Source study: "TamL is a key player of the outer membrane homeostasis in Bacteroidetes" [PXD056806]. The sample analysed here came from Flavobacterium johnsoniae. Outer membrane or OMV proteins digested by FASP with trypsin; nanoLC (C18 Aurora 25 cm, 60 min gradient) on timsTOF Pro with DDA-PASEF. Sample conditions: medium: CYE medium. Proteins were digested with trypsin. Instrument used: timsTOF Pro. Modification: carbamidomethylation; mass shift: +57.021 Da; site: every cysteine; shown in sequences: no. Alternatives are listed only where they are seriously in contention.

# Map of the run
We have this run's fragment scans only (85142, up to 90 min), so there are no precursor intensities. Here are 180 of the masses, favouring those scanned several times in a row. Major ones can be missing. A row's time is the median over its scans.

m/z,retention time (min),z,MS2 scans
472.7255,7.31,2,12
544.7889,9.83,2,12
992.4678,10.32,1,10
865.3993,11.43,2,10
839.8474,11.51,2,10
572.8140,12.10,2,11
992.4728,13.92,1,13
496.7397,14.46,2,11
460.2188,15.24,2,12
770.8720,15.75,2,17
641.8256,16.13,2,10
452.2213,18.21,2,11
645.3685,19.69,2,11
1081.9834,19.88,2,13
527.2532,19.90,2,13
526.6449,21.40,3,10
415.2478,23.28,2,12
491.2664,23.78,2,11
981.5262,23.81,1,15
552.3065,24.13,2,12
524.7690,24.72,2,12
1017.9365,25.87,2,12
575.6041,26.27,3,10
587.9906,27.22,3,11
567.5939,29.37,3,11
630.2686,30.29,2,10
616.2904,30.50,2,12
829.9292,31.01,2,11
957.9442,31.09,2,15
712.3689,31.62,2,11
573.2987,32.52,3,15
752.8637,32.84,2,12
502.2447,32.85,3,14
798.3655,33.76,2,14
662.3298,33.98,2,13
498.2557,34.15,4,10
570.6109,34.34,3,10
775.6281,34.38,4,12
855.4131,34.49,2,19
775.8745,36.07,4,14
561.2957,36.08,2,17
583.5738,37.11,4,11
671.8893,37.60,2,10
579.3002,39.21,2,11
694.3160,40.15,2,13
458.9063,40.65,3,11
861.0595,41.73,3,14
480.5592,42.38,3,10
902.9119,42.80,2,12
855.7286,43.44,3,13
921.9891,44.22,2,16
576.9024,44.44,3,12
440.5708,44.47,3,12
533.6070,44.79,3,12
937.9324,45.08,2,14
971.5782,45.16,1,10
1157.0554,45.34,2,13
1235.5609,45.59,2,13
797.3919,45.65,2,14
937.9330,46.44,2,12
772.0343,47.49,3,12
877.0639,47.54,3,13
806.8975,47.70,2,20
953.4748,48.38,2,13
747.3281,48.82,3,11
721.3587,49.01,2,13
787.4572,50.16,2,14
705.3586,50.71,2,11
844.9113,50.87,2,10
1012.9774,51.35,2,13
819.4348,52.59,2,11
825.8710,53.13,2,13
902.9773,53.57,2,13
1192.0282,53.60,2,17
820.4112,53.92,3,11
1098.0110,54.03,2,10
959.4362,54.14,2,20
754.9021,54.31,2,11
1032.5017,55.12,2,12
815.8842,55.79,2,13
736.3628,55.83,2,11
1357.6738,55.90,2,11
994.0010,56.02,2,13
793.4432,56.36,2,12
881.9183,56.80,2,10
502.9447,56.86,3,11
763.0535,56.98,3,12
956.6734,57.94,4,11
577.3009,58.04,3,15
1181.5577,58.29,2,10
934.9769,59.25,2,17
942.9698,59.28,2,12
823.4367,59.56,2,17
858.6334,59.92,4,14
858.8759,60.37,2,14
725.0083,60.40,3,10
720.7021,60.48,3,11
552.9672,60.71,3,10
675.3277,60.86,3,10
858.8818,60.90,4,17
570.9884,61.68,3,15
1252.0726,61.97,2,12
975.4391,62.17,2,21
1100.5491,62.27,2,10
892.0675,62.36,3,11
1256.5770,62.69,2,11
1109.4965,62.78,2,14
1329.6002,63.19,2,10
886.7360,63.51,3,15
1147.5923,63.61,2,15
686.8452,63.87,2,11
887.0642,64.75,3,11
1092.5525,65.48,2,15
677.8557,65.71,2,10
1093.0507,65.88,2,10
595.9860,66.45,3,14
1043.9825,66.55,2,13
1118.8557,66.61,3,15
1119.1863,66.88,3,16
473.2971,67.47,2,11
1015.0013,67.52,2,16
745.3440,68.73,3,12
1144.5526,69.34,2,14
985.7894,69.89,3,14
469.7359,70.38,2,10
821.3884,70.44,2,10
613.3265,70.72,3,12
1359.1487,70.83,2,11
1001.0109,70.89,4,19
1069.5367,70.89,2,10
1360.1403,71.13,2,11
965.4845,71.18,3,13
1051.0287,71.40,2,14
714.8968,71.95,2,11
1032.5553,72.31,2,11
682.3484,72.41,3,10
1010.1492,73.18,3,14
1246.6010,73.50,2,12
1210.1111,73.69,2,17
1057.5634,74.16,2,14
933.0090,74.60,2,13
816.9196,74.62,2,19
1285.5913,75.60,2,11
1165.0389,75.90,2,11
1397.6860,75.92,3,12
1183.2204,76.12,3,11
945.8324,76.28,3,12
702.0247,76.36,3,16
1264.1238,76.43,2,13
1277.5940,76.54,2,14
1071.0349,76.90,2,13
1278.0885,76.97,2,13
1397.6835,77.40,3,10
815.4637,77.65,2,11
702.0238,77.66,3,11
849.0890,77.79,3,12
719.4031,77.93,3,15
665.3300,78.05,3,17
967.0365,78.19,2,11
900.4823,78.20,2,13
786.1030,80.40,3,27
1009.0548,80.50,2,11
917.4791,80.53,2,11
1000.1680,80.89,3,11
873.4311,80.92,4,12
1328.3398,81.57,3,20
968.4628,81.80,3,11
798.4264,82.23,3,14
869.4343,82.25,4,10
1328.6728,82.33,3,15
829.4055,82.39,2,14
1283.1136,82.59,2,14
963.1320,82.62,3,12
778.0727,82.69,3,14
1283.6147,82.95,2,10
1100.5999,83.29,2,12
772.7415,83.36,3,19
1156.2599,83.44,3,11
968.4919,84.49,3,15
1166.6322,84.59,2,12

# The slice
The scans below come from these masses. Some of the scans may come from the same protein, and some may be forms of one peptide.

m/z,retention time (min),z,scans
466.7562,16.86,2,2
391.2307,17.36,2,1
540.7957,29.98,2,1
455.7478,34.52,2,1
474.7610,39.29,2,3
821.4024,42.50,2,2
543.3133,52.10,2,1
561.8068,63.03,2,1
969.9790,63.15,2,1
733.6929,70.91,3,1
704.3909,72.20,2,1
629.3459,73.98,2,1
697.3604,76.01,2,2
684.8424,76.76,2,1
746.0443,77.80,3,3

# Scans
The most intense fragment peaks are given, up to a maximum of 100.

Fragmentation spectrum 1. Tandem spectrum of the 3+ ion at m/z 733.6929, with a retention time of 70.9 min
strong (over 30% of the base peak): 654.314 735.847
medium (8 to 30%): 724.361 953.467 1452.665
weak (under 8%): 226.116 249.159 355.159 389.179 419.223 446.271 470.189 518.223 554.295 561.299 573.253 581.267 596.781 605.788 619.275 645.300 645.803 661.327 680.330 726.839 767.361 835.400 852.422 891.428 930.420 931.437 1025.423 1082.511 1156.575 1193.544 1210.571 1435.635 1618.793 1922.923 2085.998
Peptide: LYAAYPDKFSIYSVSMDTK [90%]
Labelled peaks: 581.267 y5 | 680.330 y6 | 767.361 y7 | 930.420 y8 | 1922.923 y17 | 2085.998 y18 | 419.223 b4 | 1156.575 b10 | 1618.793 b14 | 953.467 y17-NH3²⁺ | 661.327 b6-H2O | 249.159 a2

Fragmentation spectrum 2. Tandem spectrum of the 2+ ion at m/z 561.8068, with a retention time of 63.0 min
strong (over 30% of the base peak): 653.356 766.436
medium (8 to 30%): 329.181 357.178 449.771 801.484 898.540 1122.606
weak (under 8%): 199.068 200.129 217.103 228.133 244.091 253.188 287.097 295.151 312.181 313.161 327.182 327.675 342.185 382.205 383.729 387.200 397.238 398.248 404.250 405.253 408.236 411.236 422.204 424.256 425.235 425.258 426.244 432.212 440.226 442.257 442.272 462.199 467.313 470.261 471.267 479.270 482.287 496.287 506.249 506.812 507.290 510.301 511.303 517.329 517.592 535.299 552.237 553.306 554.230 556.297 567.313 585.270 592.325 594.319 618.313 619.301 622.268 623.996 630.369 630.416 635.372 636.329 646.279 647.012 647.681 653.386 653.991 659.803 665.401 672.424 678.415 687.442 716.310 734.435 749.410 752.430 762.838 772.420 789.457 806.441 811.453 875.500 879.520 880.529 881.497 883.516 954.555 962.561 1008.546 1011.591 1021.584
Peptide: N(+0.98)GAILPMLHR [98%]
Labelled peaks: 312.181 y2 | 425.258 y3 | 556.297 y4 | 653.356 y5 | 327.182 y5²⁺ | 766.436 y6 | 383.729 y6²⁺ | 879.520 y7 | 244.091 b3 | 357.178 b4 | 470.261 b5 | 567.313 b6 | 811.453 b8 | 295.151 y2-NH3 | 408.236 y3-NH3 | 636.329 y5-NH3 | 749.410 y6-NH3 | 329.181 a4 | 553.306 prec-NH3²⁺ | 1122.606 prec | 342.185 internal LPM

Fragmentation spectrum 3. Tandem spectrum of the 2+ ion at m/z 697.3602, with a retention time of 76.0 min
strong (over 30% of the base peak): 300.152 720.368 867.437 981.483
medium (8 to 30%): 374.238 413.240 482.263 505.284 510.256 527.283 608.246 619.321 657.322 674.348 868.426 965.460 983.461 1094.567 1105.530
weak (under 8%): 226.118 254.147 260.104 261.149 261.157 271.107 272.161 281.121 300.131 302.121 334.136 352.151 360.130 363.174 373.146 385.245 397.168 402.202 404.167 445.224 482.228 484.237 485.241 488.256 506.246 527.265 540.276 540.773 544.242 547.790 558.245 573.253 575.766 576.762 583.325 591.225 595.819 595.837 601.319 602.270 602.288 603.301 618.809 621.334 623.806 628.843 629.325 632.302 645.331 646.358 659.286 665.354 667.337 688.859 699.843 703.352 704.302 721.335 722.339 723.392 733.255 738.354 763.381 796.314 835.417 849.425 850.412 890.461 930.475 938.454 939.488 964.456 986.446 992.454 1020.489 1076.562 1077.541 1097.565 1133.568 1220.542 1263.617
Peptide: ADILNFTNMLNK [99%]
Labelled peaks: 261.157 y2 | 374.238 y3 | 505.284 y4 | 619.321 y5 | 720.368 y6 | 867.437 y7 | 981.483 y8 | 1094.567 y9 | 547.790 y9²⁺ | 300.152 b3 | 413.240 b4 | 527.283 b5 | 674.348 b6 | 1020.489 b9 | 1133.568 b10 | 488.256 y4-NH3 | 602.288 y5-NH3 | 703.352 y6-NH3 | 849.425 y7-H2O | 850.412 y7-NH3 | 964.456 y8-NH3 | 1076.562 y9-H2O | 1077.541 y9-NH3 | 595.819 y10-NH3²⁺ | 510.256 b5-NH3 | 657.322 b6-NH3 | 272.161 a3 | 385.245 a4 | 646.358 a6 | 688.859 prec-NH3²⁺

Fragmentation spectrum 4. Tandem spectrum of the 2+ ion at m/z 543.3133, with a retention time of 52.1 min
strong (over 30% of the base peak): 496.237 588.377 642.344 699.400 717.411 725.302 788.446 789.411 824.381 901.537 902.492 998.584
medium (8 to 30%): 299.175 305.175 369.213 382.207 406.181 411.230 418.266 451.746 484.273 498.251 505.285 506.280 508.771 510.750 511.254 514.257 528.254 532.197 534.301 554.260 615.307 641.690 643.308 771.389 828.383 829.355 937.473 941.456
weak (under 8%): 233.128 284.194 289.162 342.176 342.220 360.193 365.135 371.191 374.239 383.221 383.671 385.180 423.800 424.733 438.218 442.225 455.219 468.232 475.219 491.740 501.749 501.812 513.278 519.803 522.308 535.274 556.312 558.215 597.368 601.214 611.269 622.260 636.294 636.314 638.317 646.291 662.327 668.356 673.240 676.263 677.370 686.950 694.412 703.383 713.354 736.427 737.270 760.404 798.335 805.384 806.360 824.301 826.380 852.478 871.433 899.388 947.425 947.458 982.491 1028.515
Peptide: SPLAEGILASK [99%]
Labelled peaks: 418.266 y4 | 588.377 y6 | 717.411 y7 | 788.446 y8 | 901.537 y9 | 998.584 y10 | 369.213 b4 | 498.251 b5 | 668.356 b7 | 852.478 b9 | 699.400 y7-H2O | 534.301 prec-H2O²⁺ | 284.194 internal GIL | 371.191 internal LAEG

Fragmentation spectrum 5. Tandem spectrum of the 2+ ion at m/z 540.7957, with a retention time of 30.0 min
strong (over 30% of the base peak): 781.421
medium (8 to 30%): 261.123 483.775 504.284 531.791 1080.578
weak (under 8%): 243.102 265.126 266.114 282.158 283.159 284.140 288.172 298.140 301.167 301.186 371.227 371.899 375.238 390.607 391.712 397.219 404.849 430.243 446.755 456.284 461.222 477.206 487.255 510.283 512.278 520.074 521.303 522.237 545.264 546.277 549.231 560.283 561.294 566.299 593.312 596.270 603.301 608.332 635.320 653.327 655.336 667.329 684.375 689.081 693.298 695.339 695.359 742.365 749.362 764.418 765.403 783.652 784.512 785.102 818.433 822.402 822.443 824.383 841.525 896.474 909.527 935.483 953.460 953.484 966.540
Peptide: NGKPYFNLK [99%]
Labelled peaks: 521.303 y4 | 684.375 y5 | 781.421 y6 | 909.527 y7 | 966.540 y8 | 483.775 y8²⁺ | 397.219 b4 | 560.283 b5 | 504.284 y4-NH3 | 446.755 y7-NH3²⁺ | 282.158 b3-H2O | 531.791 prec-H2O²⁺ | 1080.578 prec | 261.123 internal PY | 522.237 internal PYFN | 635.320 internal PYFNL

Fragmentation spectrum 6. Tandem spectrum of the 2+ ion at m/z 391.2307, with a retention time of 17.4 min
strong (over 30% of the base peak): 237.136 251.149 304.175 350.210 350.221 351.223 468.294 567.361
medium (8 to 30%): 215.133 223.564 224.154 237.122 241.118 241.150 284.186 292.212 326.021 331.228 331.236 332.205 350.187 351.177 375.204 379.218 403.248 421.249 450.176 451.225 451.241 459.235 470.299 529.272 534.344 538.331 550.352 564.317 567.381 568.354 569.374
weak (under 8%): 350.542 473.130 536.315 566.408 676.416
Peptide: DVVHLAK [95%]
Labelled peaks: 331.236 y3 | 468.294 y4 | 567.361 y5 | 284.186 y5²⁺ | 451.225 b4 | 564.317 b5

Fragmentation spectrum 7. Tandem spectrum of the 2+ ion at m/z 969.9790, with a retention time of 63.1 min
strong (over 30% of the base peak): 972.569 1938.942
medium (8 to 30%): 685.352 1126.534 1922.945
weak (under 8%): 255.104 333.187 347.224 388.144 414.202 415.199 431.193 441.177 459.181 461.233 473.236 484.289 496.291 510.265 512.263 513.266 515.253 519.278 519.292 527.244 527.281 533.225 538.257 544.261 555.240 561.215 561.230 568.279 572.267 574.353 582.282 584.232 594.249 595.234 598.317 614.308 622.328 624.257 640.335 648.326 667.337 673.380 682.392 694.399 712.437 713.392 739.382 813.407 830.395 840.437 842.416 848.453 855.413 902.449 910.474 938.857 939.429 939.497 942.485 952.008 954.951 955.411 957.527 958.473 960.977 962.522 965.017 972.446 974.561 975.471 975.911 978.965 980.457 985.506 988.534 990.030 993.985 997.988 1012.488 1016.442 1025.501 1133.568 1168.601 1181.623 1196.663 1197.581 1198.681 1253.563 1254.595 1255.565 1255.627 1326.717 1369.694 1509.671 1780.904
Peptide: ASN(+0.98)GQIIGASEVYESVSAR [75%]; else ASNGQ(+0.98)IIGASEVYESVSAR [20%]
Labelled peaks, taking the likeliest candidate: 333.187 y3 | 519.292 y5 | 648.326 y6 | 910.474 y8 | 1126.534 y10 | 1197.581 y11 | 1254.595 y12 | 1780.904 y17 | 459.181 b5 | 572.267 b6 | 685.352 b7 | 813.407 b9 | 441.177 b5-H2O | 555.240 b6-NH3 | 667.337 b7-H2O | 960.977 prec-H2O²⁺ | 1938.942 prec | 388.144 internal SN(+0.98)GQ

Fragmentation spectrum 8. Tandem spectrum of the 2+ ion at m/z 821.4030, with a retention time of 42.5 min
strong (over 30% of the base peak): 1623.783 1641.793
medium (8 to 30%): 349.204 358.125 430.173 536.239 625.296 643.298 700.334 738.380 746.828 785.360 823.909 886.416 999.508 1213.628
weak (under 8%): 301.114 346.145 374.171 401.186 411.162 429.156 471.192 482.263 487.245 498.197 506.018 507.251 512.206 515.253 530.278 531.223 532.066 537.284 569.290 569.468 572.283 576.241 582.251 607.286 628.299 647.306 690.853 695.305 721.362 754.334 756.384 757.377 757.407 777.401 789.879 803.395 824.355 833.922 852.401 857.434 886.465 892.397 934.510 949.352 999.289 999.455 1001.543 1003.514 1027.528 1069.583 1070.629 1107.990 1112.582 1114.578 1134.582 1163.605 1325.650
Peptide: AGN(+0.98)GQTILTSEGYTTK [95%]
Labelled peaks: 349.204 y3 | 569.290 y5 | 785.360 y7 | 886.416 y8 | 999.508 y9 | 1112.582 y10 | 1213.628 y11 | 757.377 y14²⁺ | 301.114 b4 | 643.298 b7 | 756.384 b8 | 857.434 b9 | 690.853 y13-H2O²⁺ | 411.162 b5-H2O | 512.206 b6-H2O | 625.296 b7-H2O | 738.380 b8-H2O | 1641.793 prec

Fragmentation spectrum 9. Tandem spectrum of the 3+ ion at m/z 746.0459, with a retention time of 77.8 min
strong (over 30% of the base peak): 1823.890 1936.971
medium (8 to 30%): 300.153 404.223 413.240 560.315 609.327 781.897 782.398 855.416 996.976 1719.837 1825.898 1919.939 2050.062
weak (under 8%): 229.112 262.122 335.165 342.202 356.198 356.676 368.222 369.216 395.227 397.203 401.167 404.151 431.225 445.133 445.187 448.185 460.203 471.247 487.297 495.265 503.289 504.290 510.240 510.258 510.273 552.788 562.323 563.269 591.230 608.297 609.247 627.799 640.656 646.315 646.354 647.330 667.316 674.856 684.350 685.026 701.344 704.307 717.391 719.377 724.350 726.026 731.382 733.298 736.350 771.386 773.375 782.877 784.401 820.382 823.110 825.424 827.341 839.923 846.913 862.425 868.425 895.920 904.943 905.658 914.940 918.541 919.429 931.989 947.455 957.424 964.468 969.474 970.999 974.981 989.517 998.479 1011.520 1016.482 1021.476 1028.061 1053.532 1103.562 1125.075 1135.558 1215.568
Against scan 3, this peptide measures about 842.41 Da heavier. The peaks in common include that scan's b3 and b4. Moved by the same mass: that scan's y2 to 1103.562 (y9 here), y8 to 1823.890 (y15 here), y9 to 1936.971 (y16 here).
Peptide: ADILNFTNMLNKDWGVTQR [99%]
Labelled peaks: 404.223 y3 | 503.289 y4 | 560.315 y5 | 989.517 y8 | 495.265 y8²⁺ | 1103.562 y9 | 781.897 y13²⁺ | 855.416 y14²⁺ | 1823.890 y15 | 1936.971 y16 | 2050.062 y17 | 300.153 b3 | 413.240 b4 | 773.375 y13-NH3²⁺ | 846.913 y14-NH3²⁺ | 1919.939 y16-NH3 | 395.227 b4-H2O | 510.258 b5-NH3 | 342.202 internal DIL | 782.398 y13²⁺ M+1

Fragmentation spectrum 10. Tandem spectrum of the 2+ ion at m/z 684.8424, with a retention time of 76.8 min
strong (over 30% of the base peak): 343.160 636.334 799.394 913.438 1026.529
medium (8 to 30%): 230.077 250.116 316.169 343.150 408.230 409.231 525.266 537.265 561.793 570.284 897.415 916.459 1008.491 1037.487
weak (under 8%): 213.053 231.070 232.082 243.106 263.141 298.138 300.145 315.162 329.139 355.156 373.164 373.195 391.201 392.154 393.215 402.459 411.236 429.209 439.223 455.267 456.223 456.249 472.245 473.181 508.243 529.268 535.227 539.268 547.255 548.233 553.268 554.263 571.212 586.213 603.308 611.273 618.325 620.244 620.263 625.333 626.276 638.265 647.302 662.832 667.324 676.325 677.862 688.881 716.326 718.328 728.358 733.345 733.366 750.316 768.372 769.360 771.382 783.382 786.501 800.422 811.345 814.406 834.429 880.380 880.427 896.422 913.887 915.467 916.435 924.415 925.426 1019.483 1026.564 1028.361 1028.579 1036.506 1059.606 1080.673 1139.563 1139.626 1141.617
Peptide: DNILNYVENFK [99%]
Labelled peaks: 408.230 y3 | 537.265 y4 | 636.334 y5 | 799.394 y6 | 913.438 y7 | 1026.529 y8 | 1139.626 y9 | 230.077 b2 | 343.160 b3 | 456.249 b4 | 570.284 b5 | 733.345 b6 | 391.201 y3-NH3 | 618.325 y5-H2O | 896.422 y7-NH3 | 561.793 y9-NH3²⁺ | 213.053 b2-NH3 | 439.223 b4-NH3 | 553.268 b5-NH3 | 716.326 b6-NH3 | 814.406 b7-H2O | 315.162 a3 | 676.325 prec-NH3²⁺

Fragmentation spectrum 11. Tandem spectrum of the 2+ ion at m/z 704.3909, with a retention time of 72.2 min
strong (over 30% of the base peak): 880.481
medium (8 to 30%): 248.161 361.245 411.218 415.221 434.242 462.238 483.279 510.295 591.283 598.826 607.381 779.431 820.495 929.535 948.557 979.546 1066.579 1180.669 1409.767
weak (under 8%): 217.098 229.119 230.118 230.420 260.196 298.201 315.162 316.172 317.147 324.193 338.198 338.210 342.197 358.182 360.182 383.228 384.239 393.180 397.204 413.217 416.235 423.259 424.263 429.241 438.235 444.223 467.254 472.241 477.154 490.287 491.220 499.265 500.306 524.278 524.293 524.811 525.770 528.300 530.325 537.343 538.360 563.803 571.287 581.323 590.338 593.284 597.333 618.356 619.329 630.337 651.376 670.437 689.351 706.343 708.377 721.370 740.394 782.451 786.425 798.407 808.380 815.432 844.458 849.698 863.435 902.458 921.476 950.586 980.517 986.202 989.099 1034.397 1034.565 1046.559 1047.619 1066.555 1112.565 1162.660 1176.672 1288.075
Peptide: LDLSVTQDIYIK [99%]
Labelled peaks: 260.196 y2 | 423.259 y3 | 651.376 y5 | 779.431 y6 | 880.481 y7 | 979.546 y8 | 1066.579 y9 | 590.338 y10²⁺ | 229.119 b2 | 342.197 b3 | 429.241 b4 | 528.300 b5 | 863.435 y7-NH3 | 581.323 y10-H2O²⁺ | 324.193 b3-H2O | 411.218 b4-H2O | 510.295 b5-H2O | 740.394 b7-NH3 | 500.306 a5 | 415.221 internal DLSV

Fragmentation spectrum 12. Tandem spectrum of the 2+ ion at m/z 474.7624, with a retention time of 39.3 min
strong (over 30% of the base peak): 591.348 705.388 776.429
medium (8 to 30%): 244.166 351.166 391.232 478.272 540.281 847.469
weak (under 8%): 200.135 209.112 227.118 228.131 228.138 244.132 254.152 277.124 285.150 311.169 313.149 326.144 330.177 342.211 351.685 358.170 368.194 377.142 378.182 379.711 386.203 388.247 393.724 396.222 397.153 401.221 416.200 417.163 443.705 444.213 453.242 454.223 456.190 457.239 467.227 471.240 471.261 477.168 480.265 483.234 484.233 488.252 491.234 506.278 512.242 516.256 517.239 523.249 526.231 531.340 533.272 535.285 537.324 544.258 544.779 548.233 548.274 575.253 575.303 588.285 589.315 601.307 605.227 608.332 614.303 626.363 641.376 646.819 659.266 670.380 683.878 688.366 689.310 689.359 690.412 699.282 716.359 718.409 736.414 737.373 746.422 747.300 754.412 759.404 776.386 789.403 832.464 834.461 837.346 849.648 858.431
Peptide: TAANISFPK [99%]
Labelled peaks: 244.166 y2 | 391.232 y3 | 478.272 y4 | 591.348 y5 | 705.388 y6 | 776.429 y7 | 847.469 y8 | 244.132 b3 | 358.170 b4 | 471.261 b5 | 688.366 y6-NH3 | 759.404 y7-NH3 | 379.711 y7-H2O²⁺ | 453.242 b5-H2O | 454.223 b5-NH3 | 540.281 b6-H2O | 330.177 a4 | 386.203 internal ANIS

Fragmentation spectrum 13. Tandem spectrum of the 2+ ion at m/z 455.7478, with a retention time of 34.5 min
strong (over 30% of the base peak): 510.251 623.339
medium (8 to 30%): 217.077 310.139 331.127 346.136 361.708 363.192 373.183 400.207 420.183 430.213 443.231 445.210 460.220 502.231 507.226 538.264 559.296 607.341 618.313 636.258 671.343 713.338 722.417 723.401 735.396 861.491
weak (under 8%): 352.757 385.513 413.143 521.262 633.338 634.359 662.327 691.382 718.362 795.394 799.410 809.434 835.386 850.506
Peptide: STVLFSEK [98%]
Labelled peaks: 363.192 y3 | 510.251 y4 | 623.339 y5 | 722.417 y6 | 361.708 y6²⁺

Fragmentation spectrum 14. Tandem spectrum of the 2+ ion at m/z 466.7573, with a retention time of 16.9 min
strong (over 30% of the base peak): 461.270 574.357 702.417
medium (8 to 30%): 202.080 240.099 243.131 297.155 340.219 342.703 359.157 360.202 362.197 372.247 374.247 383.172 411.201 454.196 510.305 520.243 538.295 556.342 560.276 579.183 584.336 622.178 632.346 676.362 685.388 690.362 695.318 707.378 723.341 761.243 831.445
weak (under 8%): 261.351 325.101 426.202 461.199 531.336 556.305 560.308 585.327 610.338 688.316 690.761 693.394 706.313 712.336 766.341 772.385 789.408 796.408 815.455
Peptide: TEQISNLK [99%]
Labelled peaks: 374.247 y3 | 461.270 y4 | 574.357 y5 | 702.417 y6 | 831.445 y7 | 359.157 b3 | 556.342 y5-H2O | 685.388 y6-NH3 | 342.703 y6-H2O²⁺

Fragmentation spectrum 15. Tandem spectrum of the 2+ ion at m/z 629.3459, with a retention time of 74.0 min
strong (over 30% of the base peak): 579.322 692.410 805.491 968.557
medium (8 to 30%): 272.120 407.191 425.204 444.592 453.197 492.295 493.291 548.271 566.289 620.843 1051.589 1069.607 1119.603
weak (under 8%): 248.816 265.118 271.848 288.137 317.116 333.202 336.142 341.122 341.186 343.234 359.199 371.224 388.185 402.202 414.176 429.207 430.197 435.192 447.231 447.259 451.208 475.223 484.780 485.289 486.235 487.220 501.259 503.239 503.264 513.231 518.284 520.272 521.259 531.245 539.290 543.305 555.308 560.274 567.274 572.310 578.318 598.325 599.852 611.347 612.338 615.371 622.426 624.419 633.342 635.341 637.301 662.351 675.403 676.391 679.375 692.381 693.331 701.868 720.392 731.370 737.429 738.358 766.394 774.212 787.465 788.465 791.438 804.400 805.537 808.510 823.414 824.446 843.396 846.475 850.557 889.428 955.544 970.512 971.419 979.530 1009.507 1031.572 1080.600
Peptide: TSTYLISGIFR [99%]
Labelled peaks: 492.295 y4 | 579.322 y5 | 692.410 y6 | 805.491 y7 | 968.557 y8 | 484.780 y8²⁺ | 1069.607 y9 | 453.197 b4 | 566.289 b5 | 679.375 b6 | 766.394 b7 | 823.414 b8 | 788.465 y7-NH3 | 1051.589 y9-H2O | 272.120 b3-H2O | 435.192 b4-H2O | 548.271 b5-H2O | 425.204 a4 | 620.843 prec-NH3²⁺ | 265.118 internal TY

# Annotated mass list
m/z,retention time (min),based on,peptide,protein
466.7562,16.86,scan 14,TEQISNLK,3-deoxy-D-manno-octulosonic acid transferase (A5FJ66)
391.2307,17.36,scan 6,DVVHLAK,protein-tyrosine-phosphatase (A0A1M5JQ02)
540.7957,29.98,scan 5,NGKPYFNLK,DUF1508 domain-containing protein (A5FC54)
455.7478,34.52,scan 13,STVLFSEK,3-deoxy-D-manno-octulosonic acid transferase (A5FJ66)
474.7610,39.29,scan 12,TAANISFPK,Lipoprotein (A0A1M5NWZ3)
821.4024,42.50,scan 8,AGN(+0.98)GQTILTSEGYTTK,DUF1508 domain-containing protein (A5FC54)
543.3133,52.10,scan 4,SPLAEGILASK,protein-tyrosine-phosphatase (A0A1M5JQ02)
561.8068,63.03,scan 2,N(+0.98)GAILPMLHR,TonB-dependent transporter Oar-like beta-barrel domain-containing protein (A5FD66)
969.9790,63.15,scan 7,ASN(+0.98)GQIIGASEVYESVSAR (site uncertain),DUF1508 domain-containing protein (A5FC54)
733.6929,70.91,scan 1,LYAAYPDKFSIYSVSMDTK,Alkyl hydroperoxide reductase/ Thiol specific antioxidant/ Mal allergen (A5FEG4)
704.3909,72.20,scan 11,LDLSVTQDIYIK,TonB-dependent transporter Oar-like beta-barrel domain-containing protein (A5FD66)
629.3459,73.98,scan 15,TSTYLISGIFR,3-deoxy-D-manno-octulosonic acid transferase (A5FJ66)
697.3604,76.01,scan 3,ADILNFTNMLNK,TonB-dependent transporter Oar-like beta-barrel domain-containing protein (A5FD66)
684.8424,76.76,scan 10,DNILNYVENFK,3-deoxy-D-manno-octulosonic acid transferase (A5FJ66)
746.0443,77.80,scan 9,ADILNFTNMLNKDWGVTQR,TonB-dependent transporter Oar-like beta-barrel domain-containing protein (A5FD66)

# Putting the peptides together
- Scans 2, 3, 9 and 11: 4 peptides of TonB-dependent transporter Oar-like beta-barrel domain-containing protein (Fjoh_3841, A5FD66). These scans cover residues 993-1014 and 1026-1044 of its 1105 residues.
- Scans 4 and 6: 2 peptides of protein-tyrosine-phosphatase (SAMN05444388_102644, A0A1M5JQ02). These scans cover residues 16-26 and 92-98 of its 155 residues.
- Scans 5, 7 and 8: 3 peptides of DUF1508 domain-containing protein (Fjoh_4207, A5FC54). These scans cover residues 20-35 and 62-89 of its 110 residues.
- Scans 10, 13, 14 and 15: 4 peptides of 3-deoxy-D-manno-octulosonic acid transferase (Fjoh_1726, A5FJ66). These scans cover residues 145-155, 215-225, 266-273 and 279-286 of its 409 residues.